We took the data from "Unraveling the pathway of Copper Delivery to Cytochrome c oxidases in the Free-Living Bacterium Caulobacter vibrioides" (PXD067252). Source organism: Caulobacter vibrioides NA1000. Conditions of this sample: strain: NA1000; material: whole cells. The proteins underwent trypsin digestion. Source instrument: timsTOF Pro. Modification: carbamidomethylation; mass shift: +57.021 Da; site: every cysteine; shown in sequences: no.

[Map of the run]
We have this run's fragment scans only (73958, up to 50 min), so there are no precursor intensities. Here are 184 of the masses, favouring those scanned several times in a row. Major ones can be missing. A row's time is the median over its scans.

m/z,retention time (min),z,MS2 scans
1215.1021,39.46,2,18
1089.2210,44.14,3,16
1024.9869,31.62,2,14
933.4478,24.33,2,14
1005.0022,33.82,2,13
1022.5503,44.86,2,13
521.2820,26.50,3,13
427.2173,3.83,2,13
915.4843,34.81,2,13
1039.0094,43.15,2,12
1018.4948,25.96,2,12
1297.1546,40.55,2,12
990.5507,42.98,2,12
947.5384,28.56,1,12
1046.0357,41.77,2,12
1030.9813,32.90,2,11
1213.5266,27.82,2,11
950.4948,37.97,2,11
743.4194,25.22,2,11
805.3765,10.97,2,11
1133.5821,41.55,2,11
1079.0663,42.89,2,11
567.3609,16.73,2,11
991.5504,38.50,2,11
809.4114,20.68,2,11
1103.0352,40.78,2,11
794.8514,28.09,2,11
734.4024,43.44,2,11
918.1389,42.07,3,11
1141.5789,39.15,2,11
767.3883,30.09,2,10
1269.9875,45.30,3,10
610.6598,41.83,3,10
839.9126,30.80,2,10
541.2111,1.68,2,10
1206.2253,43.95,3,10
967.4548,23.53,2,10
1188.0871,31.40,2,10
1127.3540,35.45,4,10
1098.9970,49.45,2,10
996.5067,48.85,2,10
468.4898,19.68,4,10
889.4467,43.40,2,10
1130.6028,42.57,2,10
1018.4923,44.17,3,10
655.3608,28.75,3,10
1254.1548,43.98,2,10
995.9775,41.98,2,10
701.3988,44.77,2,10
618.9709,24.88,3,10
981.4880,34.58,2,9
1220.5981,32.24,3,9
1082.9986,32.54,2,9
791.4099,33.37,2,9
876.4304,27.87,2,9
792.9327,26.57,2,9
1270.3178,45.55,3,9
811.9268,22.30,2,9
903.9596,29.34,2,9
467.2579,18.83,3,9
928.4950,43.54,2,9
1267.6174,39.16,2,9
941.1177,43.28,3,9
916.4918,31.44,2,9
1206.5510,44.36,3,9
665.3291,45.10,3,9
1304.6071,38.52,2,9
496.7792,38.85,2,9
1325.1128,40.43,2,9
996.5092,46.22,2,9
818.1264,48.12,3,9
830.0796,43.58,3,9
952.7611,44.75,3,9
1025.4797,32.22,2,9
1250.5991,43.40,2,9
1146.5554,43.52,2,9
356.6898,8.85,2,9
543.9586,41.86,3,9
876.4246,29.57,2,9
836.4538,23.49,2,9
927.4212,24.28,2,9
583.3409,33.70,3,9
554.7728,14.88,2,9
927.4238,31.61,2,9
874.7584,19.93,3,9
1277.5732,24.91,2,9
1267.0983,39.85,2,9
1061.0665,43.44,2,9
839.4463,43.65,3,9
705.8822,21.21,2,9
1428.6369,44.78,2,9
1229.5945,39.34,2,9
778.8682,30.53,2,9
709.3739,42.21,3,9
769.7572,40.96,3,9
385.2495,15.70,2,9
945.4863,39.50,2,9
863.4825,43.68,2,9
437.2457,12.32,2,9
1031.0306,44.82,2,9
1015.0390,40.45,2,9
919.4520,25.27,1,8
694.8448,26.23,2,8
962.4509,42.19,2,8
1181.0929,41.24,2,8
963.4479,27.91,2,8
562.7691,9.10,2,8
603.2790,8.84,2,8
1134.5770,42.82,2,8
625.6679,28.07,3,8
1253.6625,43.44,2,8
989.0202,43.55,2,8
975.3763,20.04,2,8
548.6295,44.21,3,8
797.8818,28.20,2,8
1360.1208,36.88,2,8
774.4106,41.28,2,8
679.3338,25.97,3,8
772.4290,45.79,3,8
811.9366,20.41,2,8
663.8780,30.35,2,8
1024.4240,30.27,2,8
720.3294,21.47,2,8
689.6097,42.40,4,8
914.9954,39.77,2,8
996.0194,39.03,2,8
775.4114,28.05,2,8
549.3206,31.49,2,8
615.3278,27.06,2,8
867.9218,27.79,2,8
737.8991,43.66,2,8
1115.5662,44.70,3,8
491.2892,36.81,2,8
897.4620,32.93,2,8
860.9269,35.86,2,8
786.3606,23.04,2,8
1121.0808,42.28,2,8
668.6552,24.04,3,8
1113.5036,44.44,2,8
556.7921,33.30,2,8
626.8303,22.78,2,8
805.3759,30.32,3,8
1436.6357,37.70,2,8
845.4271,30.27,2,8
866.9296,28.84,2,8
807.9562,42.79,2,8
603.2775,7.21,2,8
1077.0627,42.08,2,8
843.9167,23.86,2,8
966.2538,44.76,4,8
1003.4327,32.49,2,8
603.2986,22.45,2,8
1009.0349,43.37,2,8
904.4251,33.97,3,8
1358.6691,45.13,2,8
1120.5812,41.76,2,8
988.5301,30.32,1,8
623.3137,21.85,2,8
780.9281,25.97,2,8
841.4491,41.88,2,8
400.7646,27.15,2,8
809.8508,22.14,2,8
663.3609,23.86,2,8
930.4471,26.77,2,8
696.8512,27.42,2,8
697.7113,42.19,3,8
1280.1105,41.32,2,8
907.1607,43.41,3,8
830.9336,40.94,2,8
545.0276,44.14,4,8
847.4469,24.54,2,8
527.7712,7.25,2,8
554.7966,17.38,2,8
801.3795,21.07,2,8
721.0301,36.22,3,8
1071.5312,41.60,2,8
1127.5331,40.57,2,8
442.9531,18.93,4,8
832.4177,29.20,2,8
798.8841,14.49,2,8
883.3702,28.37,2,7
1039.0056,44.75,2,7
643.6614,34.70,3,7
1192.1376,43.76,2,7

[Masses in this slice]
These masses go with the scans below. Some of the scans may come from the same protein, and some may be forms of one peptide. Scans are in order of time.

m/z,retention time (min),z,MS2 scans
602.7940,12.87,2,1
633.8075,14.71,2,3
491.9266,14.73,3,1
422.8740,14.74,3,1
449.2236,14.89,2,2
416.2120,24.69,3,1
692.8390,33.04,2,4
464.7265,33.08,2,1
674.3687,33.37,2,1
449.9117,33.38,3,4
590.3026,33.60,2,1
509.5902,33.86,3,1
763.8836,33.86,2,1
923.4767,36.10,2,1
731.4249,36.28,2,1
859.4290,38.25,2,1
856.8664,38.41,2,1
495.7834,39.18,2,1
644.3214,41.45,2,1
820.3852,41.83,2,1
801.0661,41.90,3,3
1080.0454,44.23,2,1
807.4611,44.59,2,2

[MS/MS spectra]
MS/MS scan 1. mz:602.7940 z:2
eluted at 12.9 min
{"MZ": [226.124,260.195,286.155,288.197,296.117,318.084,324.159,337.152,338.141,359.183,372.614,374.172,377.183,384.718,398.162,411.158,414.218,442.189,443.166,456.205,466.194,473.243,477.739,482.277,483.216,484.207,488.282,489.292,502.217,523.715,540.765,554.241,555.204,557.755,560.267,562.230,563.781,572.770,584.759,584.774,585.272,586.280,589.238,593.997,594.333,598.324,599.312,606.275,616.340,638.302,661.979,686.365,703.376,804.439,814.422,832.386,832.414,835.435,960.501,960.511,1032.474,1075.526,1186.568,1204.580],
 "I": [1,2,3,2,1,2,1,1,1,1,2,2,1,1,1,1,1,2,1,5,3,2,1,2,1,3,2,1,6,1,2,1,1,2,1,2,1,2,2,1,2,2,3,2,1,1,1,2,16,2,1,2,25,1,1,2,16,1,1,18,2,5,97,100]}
Matches:
* EDKESQEALR (99%)
Ion assignments:
484.207 → b4-H2O
488.282 → y4
502.217 → b4
589.238 → b5
598.324 → y5-H2O
599.312 → y5-NH3
616.340 → y5
703.376 → y6
832.414 → y7
960.511 → y8
1075.526 → y9
1204.580 → p

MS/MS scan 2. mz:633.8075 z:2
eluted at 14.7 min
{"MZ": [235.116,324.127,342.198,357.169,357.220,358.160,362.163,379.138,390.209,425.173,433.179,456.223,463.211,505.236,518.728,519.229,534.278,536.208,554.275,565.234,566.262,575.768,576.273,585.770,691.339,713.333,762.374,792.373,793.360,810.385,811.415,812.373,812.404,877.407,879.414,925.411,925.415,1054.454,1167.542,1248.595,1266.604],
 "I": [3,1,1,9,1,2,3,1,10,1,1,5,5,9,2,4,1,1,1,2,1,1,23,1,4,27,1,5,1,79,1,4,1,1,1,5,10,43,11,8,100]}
Matches:
* VIEDPHADGSAR (99%)
Ion assignments:
342.198 → b3
357.169 → y7^2
358.160 → internal IED
390.209 → y4
463.211 → y9^2
505.236 → y5
518.728 → y10-H2O^2
565.234 → internal PHADGS
576.273 → y6
691.339 → b6
713.333 → y7
762.374 → b7
792.373 → y8-H2O
793.360 → y8-NH3
810.385 → y8
877.407 → b8
925.411 → y9
1054.454 → y10
1167.542 → y11
1266.604 → p

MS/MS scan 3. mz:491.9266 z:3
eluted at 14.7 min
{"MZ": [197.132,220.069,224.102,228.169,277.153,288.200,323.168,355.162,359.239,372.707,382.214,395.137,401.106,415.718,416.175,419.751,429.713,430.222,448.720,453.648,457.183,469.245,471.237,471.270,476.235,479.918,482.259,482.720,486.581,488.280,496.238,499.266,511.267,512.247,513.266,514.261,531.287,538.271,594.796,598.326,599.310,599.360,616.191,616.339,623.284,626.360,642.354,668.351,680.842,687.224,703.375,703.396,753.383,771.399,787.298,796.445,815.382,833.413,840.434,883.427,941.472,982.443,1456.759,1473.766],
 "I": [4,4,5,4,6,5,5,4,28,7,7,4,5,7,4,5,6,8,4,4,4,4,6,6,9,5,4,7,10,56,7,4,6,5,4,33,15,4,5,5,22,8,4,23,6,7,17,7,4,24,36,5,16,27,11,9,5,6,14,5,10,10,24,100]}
Relative to scan 1, the neutral mass is about 269.18 Da heavier. Recurring here: scan 1's y4, y5 and y6. Moved by the same mass: that scan's b4 to 771.399 (b6 here).
Matches:
* LREDKESQEALR (99%)
Ion assignments:
288.200 → y2
359.239 → y3
416.175 → internal SQEA
429.713 → b7^2
488.280 → y4
514.261 → b4
538.271 → y9^2
598.326 → y5-H2O
599.310 → y5-NH3
616.339 → y5
642.354 → b5
680.842 → y11^2
703.375 → y6
753.383 → b6-H2O
771.399 → b6
815.382 → y7-NH3
1473.766 → p

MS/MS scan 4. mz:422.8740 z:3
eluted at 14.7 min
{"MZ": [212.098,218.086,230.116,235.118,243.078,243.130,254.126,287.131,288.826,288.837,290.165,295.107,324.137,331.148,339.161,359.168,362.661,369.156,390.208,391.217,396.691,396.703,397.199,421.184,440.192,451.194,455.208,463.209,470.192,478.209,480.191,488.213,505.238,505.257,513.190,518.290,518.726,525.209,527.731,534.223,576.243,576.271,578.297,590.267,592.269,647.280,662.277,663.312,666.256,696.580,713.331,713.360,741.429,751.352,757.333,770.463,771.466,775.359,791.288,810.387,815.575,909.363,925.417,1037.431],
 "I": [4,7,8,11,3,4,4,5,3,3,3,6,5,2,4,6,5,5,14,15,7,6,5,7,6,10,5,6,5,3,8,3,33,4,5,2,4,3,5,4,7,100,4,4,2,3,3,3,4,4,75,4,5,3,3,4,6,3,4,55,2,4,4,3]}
The same neutral mass as scan 2, in a different charge state and at about the same time. Shared peaks include that scan's y4, y5, y6, y7, y8, y9 and y9^2.
Matches:
* VIEDPHADGSAR (99%)
Ion assignments:
235.118 → internal PH
390.208 → y4
396.691 → y8-H2O^2
421.184 → internal DPHA
463.209 → y9^2
488.213 → y5-NH3
505.238 → y5
518.726 → y10-H2O^2
527.731 → y10^2
576.271 → y6
713.331 → y7
810.387 → y8
925.417 → y9
1037.431 → y10-NH3

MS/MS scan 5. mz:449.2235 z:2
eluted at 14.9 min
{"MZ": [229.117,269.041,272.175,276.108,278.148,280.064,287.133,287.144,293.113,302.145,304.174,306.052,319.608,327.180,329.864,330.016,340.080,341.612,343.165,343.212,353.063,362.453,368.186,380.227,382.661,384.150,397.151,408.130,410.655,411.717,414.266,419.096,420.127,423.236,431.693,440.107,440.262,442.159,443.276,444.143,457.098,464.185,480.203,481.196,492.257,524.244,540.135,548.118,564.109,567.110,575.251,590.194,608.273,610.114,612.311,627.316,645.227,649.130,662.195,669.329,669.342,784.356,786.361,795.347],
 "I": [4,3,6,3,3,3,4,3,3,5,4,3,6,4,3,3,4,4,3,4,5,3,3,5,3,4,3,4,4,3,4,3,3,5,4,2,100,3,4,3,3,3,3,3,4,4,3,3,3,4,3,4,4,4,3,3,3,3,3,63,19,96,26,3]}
Matches:
* IDGGDPAPR (99%)
Ion assignments:
229.117 → b2
272.175 → y2
278.148 → y5^2
343.165 → b4
343.212 → y3
423.236 → y4-NH3
440.262 → y4
608.273 → b7-H2O
612.311 → y6
669.329 → y7
784.356 → y8

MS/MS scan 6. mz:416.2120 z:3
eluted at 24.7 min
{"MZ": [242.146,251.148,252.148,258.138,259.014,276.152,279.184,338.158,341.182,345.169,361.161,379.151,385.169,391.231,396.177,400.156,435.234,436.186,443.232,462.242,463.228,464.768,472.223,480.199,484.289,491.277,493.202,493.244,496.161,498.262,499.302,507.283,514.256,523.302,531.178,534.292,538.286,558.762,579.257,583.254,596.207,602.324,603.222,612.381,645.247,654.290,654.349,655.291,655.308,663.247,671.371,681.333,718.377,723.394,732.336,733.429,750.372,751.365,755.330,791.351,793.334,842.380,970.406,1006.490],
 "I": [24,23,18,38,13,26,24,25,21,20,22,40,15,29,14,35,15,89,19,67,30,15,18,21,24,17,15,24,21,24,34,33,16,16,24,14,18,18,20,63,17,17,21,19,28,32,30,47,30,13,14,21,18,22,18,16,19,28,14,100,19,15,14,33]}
Matches:
* IQTIHAFCEK (99%)
Ion assignments:
242.146 → b2
276.152 → y2
396.177 → y6^2
436.186 → y3
558.762 → y9-NH3^2
583.254 → y4
654.290 → y5
791.351 → y6

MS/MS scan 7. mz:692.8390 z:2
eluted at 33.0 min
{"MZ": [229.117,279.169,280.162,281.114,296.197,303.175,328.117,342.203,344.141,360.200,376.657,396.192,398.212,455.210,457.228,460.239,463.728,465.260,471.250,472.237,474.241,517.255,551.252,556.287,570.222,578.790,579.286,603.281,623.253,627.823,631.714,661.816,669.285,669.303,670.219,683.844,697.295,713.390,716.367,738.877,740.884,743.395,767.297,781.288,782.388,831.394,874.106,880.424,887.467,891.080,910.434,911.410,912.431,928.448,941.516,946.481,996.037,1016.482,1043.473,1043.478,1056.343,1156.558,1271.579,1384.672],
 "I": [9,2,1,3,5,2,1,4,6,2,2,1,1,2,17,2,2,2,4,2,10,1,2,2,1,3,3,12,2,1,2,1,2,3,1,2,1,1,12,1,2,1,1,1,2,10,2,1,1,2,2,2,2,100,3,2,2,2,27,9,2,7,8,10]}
Matches:
* IDLDPDIENGAGR (99%)
Ion assignments:
229.117 → b2
303.175 → y3
342.203 → b3
360.200 → y4
455.210 → internal PDIE
457.228 → b4
474.241 → y5
578.790 → y11^2
603.281 → y6
669.303 → b6
683.844 → p-H2O^2
716.367 → y7
782.388 → b7
831.394 → y8
910.434 → y9-H2O
911.410 → y9-NH3
928.448 → y9
1043.473 → y10
1156.558 → y11
1271.579 → y12
1384.672 → p

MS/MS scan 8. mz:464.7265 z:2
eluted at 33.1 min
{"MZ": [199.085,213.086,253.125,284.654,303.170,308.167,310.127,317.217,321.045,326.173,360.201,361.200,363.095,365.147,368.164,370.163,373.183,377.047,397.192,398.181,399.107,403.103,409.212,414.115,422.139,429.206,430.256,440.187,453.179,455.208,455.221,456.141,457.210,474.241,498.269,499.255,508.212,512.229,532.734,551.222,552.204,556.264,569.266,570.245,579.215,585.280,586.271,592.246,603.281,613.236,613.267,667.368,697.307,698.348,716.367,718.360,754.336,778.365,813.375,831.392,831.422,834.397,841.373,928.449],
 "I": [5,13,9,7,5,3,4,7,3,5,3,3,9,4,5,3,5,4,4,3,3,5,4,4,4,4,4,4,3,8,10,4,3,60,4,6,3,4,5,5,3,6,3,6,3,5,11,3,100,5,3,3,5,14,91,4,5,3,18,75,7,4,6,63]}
Compared with scan 7, the neutral mass is about 456.23 Da lighter. The peaks in common include that scan's y4, y5, y6, y7 and y8.
Matches:
* PDIENGAGR (99%)
Ion assignments:
213.086 → b2
326.173 → b3
360.201 → y4
455.208 → b4
457.210 → y5-NH3
474.241 → y5
569.266 → b5
585.280 → y6-H2O
603.281 → y6
697.307 → b7
698.348 → y7-H2O
716.367 → y7
754.336 → b8
813.375 → y8-H2O
831.392 → y8
928.449 → p

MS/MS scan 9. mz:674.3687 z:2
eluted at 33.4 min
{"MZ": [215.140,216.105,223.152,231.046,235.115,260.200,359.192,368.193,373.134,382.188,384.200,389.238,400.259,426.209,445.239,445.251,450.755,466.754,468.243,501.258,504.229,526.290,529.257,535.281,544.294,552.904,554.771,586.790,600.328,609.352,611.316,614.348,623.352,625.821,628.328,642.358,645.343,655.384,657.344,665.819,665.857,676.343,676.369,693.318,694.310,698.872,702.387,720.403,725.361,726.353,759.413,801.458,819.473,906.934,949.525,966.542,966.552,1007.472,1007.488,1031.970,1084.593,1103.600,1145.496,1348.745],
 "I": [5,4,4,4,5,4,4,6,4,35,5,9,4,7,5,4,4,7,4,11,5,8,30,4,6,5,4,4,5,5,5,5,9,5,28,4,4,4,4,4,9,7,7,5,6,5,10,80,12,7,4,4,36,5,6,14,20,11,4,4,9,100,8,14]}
Matches:
* MIHFVPPHLEK (99%)
Ion assignments:
382.188 → b3
384.200 → internal HFV
389.238 → y3
529.257 → b4
600.328 → y10-NH3^2
623.352 → y5
628.328 → b5
665.857 → p-NH3^2
702.387 → y6-H2O
720.403 → y6
801.458 → y7-H2O
819.473 → y7
966.542 → y8
1103.600 → y9

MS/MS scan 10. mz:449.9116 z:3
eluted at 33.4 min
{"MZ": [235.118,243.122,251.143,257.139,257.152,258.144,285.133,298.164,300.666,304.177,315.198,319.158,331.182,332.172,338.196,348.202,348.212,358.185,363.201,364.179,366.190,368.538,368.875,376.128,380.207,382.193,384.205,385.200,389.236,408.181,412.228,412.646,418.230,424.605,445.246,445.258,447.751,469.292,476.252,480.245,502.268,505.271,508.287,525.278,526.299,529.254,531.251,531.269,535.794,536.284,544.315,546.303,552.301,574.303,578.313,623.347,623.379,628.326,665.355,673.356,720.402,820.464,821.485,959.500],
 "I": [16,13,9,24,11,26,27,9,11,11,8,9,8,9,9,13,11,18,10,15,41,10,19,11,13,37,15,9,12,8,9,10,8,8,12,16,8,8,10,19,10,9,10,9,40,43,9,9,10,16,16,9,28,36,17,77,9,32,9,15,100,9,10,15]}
The same neutral mass as scan 9, at another charge and at about the same time. Recurring here: scan 9's b3, b4, b5, y3, y5 and y6.
Matches:
* MIHFVPPHLEK (99%)
Ion assignments:
235.118 → internal PH
257.139 → internal HF-CO
258.144 → y2-H2O
285.133 → internal HF
332.172 → internal PPH
348.202 → internal PHL
363.201 → b6^2
364.179 → b3-H2O
368.538 → y9^3
382.193 → b3
384.205 → internal HFV
389.236 → y3
445.258 → internal PPHL
480.245 → b8^2
508.287 → y4-H2O
526.299 → y4
529.254 → b4
552.301 → y9^2
623.347 → y5
628.326 → b5
720.402 → y6
959.500 → b8

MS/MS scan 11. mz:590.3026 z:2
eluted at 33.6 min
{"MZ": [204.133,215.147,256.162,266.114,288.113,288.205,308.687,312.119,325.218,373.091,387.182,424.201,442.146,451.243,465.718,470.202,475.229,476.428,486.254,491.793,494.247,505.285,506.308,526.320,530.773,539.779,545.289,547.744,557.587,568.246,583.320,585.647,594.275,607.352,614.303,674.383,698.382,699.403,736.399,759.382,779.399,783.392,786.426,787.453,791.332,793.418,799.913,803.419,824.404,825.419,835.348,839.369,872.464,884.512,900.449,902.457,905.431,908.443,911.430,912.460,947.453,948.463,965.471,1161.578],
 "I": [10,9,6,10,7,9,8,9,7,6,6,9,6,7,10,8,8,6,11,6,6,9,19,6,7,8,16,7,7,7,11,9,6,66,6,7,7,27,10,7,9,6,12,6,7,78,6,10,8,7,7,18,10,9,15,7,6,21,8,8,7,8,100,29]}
Matches:
* TIGDGETAFLR (99%)
Ion assignments:
288.205 → y2
387.182 → b4
506.308 → y4
530.773 → y10-H2O^2
539.779 → y10^2
607.352 → y5
736.399 → y6
793.418 → y7
908.443 → y8
947.453 → y9-H2O
948.463 → y9-H2O M+1
965.471 → y9

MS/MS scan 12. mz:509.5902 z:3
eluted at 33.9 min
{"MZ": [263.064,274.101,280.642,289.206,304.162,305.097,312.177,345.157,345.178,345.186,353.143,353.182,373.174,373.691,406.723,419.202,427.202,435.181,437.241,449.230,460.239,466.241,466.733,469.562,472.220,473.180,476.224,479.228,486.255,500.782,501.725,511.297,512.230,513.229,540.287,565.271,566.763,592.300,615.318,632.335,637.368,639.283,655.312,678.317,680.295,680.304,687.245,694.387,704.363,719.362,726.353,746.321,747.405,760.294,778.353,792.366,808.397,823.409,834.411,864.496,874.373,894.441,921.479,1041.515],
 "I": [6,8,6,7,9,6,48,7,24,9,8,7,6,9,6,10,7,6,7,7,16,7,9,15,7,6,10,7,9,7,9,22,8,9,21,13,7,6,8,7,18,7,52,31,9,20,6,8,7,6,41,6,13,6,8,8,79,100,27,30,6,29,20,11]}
Matches:
* LTDGVFAPADLDHR (99%)
Ion assignments:
274.101 → internal TDG
312.177 → y2
373.174 → internal TDGV
427.202 → y3
486.255 → b5
512.230 → internal PADLD
540.287 → y4
615.318 → b6-H2O
655.312 → y5
704.363 → b7
726.353 → y6
823.409 → y7
894.441 → y8
1041.515 → y9

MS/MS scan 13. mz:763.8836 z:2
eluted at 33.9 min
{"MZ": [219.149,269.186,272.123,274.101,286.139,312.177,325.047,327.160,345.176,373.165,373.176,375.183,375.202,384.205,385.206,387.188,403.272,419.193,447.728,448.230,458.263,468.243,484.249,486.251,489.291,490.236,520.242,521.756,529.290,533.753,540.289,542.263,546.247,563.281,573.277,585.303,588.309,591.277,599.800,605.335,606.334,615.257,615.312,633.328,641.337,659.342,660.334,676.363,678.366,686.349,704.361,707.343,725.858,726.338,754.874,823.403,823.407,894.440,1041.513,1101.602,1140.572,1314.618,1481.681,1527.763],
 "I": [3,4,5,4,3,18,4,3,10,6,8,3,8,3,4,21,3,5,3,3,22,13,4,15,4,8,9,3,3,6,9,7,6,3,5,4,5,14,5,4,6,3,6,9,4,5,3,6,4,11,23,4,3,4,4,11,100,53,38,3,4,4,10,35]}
The same neutral mass as scan 12, in a different charge state and at about the same time. The peaks in common include that scan's b5, b7, y2, y4, y7, y8 and y9.
Matches:
* LTDGVFAPADLDHR (99%)
Ion assignments:
272.123 → internal DGV
274.101 → internal TDG
312.177 → y2
375.202 → internal GVFA
387.188 → b4
419.193 → internal DGVF
447.728 → y8^2
448.230 → y8^2 M+1
458.263 → a5
468.243 → b5-H2O
486.251 → b5
540.289 → y4
615.312 → b6-H2O
633.328 → b6
676.363 → a7
686.349 → b7-H2O
704.361 → b7
707.343 → y13^2
754.874 → p-H2O^2
823.407 → y7
894.440 → y8
1041.513 → y9
1140.572 → y10

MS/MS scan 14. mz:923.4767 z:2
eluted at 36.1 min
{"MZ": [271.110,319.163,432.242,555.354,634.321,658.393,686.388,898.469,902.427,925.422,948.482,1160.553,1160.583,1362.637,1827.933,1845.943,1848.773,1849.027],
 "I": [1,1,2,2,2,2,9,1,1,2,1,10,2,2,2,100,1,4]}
Matches:
* KILEAMPDGTGVAMIDGK (90%)
Ion assignments:
319.163 → y3
432.242 → y4
555.354 → b5
634.321 → y6
658.393 → a6
686.388 → b6
898.469 → b8
948.482 → y10
1160.553 → y12
1362.637 → y14
1845.943 → p

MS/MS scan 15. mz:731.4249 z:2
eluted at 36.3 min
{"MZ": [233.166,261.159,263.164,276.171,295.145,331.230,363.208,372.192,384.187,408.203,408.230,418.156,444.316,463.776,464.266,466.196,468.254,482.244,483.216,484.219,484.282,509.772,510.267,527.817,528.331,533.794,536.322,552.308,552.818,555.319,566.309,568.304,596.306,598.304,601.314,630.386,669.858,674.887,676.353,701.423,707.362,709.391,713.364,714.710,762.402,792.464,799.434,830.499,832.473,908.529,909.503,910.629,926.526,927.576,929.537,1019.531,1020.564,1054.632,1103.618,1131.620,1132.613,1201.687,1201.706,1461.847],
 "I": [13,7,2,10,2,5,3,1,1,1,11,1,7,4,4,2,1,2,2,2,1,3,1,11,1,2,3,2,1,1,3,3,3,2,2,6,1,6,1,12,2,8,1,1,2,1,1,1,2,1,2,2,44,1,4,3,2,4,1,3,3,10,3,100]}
Matches:
* IFFKPQAGELLAK (99%)
Ion assignments:
233.166 → a2
261.159 → b2
276.171 → internal FK
295.145 → internal FF
331.230 → y3
408.230 → b3
444.316 → y4
463.776 → y9^2
509.772 → b9^2
527.817 → y10^2
536.322 → b4
566.309 → b10^2
596.306 → internal PQAGEL
630.386 → y6
674.887 → y12^2
701.423 → y7
832.473 → b7
908.529 → y9-H2O
909.503 → y9-NH3
926.526 → y9
1054.632 → y10
1131.620 → b10
1201.687 → y11
1461.847 → p

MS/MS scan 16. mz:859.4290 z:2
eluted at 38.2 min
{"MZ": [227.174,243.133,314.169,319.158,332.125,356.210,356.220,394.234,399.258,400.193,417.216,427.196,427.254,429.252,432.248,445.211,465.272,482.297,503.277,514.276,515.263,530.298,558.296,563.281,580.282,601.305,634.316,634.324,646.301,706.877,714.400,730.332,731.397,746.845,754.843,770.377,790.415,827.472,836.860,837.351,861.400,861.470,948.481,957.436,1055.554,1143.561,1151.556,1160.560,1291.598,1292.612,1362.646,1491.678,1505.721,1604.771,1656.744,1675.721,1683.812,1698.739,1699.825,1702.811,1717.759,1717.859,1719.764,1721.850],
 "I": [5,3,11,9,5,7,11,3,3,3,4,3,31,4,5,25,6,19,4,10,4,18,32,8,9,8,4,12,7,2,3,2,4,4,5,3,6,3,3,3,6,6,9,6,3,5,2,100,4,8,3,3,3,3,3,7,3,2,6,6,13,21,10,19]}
Against scan 14, this peptide measures about 128.10 Da lighter. Shared peaks include that scan's y3, y4, y6, y10, y12 and y14. Moved by the same mass: that scan's b5 to 427.254 (b4 here), b6 to 558.296 (b5 here), b8 to 770.377 (b7 here).
Matches:
* ILEAMPDGTGVAMIDGK (99%)
Ion assignments:
227.174 → b2
243.133 → internal LE
314.169 → internal LEA
319.158 → y3
332.125 → internal EAM
356.220 → b3
399.258 → a4
427.254 → b4
432.248 → y4
445.211 → internal LEAM
530.298 → a5
558.296 → b5
563.281 → y5
634.324 → y6
646.301 → y13^2
770.377 → b7
790.415 → y8
948.481 → y10
1160.560 → y12
1291.598 → y13
1362.646 → y14
1491.678 → y15
1604.771 → y16
1717.859 → p

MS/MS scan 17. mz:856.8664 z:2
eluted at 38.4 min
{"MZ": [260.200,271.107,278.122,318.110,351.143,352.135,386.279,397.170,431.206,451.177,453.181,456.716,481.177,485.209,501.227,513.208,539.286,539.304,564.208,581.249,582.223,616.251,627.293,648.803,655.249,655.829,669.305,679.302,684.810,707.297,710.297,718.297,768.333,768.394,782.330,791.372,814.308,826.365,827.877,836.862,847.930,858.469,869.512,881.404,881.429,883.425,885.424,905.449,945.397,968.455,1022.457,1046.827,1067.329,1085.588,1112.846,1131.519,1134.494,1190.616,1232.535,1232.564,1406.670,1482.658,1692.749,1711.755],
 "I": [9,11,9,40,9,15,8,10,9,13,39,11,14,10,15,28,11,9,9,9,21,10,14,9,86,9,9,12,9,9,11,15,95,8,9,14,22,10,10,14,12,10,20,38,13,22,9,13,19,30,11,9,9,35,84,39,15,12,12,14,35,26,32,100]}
Matches:
* MGEYTYSLLMM(ox)DSR (60%)
* MGEYTYSLLM(ox)MDSR (35%)
The site of the modification is ambiguous.
Ion assignments, taking the likeliest candidate:
318.110 → b3
453.181 → a4
481.177 → b4
564.208 → b5-H2O
582.223 → b5
655.249 → y5
768.333 → y6
782.330 → y13-H2O^2
814.308 → b7-H2O
881.429 → y7
945.397 → b8
968.455 → y8
1131.519 → y9
1232.564 → y10

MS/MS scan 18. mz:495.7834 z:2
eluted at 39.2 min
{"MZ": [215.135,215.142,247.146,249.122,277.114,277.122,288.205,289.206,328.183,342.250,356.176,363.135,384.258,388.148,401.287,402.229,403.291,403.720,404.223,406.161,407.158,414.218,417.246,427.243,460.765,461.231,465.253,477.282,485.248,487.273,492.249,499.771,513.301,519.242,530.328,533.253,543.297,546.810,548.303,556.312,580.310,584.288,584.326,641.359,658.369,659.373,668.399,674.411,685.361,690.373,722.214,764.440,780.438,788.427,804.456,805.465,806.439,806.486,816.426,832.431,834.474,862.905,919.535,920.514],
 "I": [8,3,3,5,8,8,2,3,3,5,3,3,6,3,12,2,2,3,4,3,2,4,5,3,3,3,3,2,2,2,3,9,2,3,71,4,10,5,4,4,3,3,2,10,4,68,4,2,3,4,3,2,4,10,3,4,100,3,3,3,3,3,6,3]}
Matches:
* ALFEEIIR (99%)
Ion assignments:
288.205 → y2
384.258 → y3-NH3
388.148 → internal FEE-H2O
401.287 → y3
403.720 → y6^2
406.161 → internal FEE
461.231 → b4
487.273 → p-NH3^2
513.301 → y4-NH3
519.242 → internal LFEE
530.328 → y4
641.359 → y5-H2O
659.373 → y5
685.361 → b6-H2O
788.427 → y6-H2O
806.439 → y6
919.535 → y7

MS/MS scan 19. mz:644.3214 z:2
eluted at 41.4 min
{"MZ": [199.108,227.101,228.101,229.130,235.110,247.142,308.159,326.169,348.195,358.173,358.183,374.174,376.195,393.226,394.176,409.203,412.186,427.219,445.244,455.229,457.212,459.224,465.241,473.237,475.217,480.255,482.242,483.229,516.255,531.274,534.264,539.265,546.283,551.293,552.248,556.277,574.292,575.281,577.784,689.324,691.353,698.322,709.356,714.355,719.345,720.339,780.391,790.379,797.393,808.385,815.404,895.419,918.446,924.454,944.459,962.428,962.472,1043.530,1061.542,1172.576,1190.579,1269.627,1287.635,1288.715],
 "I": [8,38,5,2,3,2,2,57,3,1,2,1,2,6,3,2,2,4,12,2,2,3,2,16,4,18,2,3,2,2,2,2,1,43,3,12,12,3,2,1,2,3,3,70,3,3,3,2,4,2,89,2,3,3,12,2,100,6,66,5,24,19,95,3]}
Matches: unknown

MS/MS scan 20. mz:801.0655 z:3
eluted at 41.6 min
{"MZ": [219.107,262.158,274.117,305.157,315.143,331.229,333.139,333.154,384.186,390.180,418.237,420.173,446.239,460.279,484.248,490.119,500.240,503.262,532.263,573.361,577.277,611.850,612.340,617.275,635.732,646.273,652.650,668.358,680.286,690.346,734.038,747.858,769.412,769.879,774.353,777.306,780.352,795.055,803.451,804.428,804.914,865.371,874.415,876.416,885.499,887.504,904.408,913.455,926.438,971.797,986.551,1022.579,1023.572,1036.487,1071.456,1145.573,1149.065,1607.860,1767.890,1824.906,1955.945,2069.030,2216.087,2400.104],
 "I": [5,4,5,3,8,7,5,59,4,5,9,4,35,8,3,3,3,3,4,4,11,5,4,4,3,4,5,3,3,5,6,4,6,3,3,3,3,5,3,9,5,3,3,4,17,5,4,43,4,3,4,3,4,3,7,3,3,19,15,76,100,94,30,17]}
Matches:
* NAFLMGCAGAWSLHPSQIEIAK (99%)
Ion assignments:
274.117 → internal WS
305.157 → a3
315.143 → b3-H2O
331.229 → y3
333.154 → b3
446.239 → b4
460.279 → y4
503.262 → y9-NH3^2
573.361 → y5
577.277 → b5
611.850 → y11^2
617.275 → b6-NH3
668.358 → internal PSQIEI
690.346 → y19^3
777.306 → b7-NH3
795.055 → p-H2O^3
804.428 → y15^2
865.371 → b8
885.499 → y8
1022.579 → y9
1607.860 → y15
1767.890 → y16
1824.906 → y17
1955.945 → y18
2069.030 → y19
2216.087 → y20

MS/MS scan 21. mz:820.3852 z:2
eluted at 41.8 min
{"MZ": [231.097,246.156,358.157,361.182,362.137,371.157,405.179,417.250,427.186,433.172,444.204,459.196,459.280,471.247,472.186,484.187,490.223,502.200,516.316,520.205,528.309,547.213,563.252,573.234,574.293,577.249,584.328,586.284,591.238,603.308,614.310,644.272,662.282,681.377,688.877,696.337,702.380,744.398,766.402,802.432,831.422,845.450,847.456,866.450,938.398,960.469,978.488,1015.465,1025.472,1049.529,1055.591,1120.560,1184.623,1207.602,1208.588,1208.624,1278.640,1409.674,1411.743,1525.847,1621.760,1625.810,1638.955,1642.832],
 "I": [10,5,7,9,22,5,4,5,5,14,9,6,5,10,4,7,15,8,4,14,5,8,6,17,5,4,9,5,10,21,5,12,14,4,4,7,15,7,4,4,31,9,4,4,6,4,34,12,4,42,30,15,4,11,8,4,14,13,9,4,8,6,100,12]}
Matches:
* TEMASAAFEVLEDAR (99%)
Ion assignments:
231.097 → b2
246.156 → y2
361.182 → y3
362.137 → b3
405.179 → a4
433.172 → b4
471.247 → internal EVLE
490.223 → y4
502.200 → b5-H2O
520.205 → b5
563.252 → a6
573.234 → b6-H2O
586.284 → y5-NH3
591.238 → b6
603.308 → y5
644.272 → b7-H2O
662.282 → b7
696.337 → y13-H2O^2
702.380 → y6
831.422 → y7
938.398 → b9
960.469 → y8-H2O
978.488 → y8
1049.529 → y9
1120.560 → y10
1207.602 → y11
1278.640 → y12
1409.674 → y13

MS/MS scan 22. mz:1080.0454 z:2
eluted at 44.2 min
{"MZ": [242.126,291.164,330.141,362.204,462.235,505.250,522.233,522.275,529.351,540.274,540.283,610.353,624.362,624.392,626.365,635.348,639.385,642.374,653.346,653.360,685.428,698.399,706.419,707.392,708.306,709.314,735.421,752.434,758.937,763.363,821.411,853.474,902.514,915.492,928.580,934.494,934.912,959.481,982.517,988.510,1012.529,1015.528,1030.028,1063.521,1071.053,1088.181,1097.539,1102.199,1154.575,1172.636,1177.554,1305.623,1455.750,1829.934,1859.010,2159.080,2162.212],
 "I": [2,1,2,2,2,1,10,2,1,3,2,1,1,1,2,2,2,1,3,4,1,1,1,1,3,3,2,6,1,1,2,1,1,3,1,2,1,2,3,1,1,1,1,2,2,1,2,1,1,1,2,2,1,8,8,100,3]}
Matches:
* GAGGSPLLVTEDGALLWCASGK (99%)
Ion assignments:
291.164 → y3
330.141 → b5
362.204 → y4
522.233 → y5
522.275 → b7-H2O
540.274 → b7
635.348 → b8-H2O
653.360 → b8
708.306 → y6
752.434 → b9
821.411 → y7
853.474 → b10
915.492 → y17^2
934.494 → y8
982.517 → b11
988.510 → y9-NH3
1071.053 → p-H2O^2
1097.539 → b12
1154.575 → b13
1177.554 → y11
1829.934 → y17
2159.080 → p

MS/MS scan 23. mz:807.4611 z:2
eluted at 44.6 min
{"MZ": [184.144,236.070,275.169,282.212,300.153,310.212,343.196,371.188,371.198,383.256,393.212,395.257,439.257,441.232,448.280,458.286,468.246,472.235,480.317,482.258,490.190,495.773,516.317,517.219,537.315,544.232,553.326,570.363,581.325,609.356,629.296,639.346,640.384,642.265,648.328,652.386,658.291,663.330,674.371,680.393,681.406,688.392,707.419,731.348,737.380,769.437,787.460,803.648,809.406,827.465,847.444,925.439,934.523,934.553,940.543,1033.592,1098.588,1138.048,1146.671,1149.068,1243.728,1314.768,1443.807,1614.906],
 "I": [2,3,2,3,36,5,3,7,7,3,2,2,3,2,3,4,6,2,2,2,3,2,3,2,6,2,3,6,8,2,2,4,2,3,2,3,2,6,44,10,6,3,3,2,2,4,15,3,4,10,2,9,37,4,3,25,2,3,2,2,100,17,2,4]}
Matches:
* GLEAPIVFLPETTVK (99%)
Ion assignments:
300.153 → b3
310.212 → internal PIV
343.196 → a4
371.188 → b4
441.232 → internal LPET
448.280 → y4
468.246 → b5
570.363 → internal PIVFL
581.325 → b6
674.371 → y6
680.393 → b7
769.437 → y7-H2O
787.460 → y7
827.465 → b8
934.523 → y8
940.543 → b9
1033.592 → y9
1146.671 → y10
1243.728 → y11
1314.768 → y12
1443.807 → y13

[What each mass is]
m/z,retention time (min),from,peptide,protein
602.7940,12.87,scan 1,EDKESQEALR,addA
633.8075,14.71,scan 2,VIEDPHADGSAR,Citrate lyase beta subunit (A0A0H3CAR4)
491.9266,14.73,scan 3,LREDKESQEALR,addA
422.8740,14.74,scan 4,VIEDPHADGSAR,Citrate lyase beta subunit (A0A0H3CAR4)
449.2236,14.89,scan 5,IDGGDPAPR,Uncharacterized protein (A0A0H3C815)
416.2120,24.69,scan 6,IQTIHAFCEK,addA
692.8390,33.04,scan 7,IDLDPDIENGAGR,Uncharacterized protein (A0A0H3C815)
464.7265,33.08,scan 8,PDIENGAGR,Uncharacterized protein (A0A0H3C815)
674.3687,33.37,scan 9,MIHFVPPHLEK,Citrate lyase beta subunit (A0A0H3CAR4)
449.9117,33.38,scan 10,MIHFVPPHLEK,Citrate lyase beta subunit (A0A0H3CAR4)
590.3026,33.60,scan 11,TIGDGETAFLR,addA
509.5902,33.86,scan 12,LTDGVFAPADLDHR,Acetyltransferase (A0A0H3CA20)
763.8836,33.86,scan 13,LTDGVFAPADLDHR,Acetyltransferase (A0A0H3CA20)
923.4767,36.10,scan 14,KILEAMPDGTGVAMIDGK,Citrate lyase beta subunit (A0A0H3CAR4)
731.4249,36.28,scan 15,IFFKPQAGELLAK,Radical SAM superfamily protein (A0A0H3C991)
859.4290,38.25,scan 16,ILEAMPDGTGVAMIDGK,Citrate lyase beta subunit (A0A0H3CAR4)
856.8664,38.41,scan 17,MGEYTYSLLMM(ox)DSR (site uncertain),Uncharacterized protein (A0A0H3C815)
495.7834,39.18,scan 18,ALFEEIIR,addA
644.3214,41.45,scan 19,unassigned,-
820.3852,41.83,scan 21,TEMASAAFEVLEDAR,addA
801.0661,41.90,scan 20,NAFLMGCAGAWSLHPSQIEIAK,Citrate lyase beta subunit (A0A0H3CAR4)
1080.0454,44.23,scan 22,GAGGSPLLVTEDGALLWCASGK,addA
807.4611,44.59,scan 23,GLEAPIVFLPETTVK,addA

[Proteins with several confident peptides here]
- Scans 1, 3, 6, 11, 18, 21, 22 and 23: 8 peptides of DNA 3'-5' helicase (addA, A0A0H3CCR6). These scans cover residues 117-126, 605-612, 801-815, 817-838, 850-861, 911-921 and 1027-1041 of its 1153 residues.
- Scans 2, 4, 9, 10, 14, 16 and 20: 5 peptides of Citrate lyase beta subunit (CCNA_03094, A0A0H3CAR4). These scans cover residues 32-42, 209-220, 266-287 and 302-319 of its 352 residues.
- Scans 5, 7, 8 and 17: 4 peptides of Uncharacterized protein (CCNA_01480, A0A0H3C815). These scans cover residues 84-92, 104-117 and 121-133 of its 135 residues.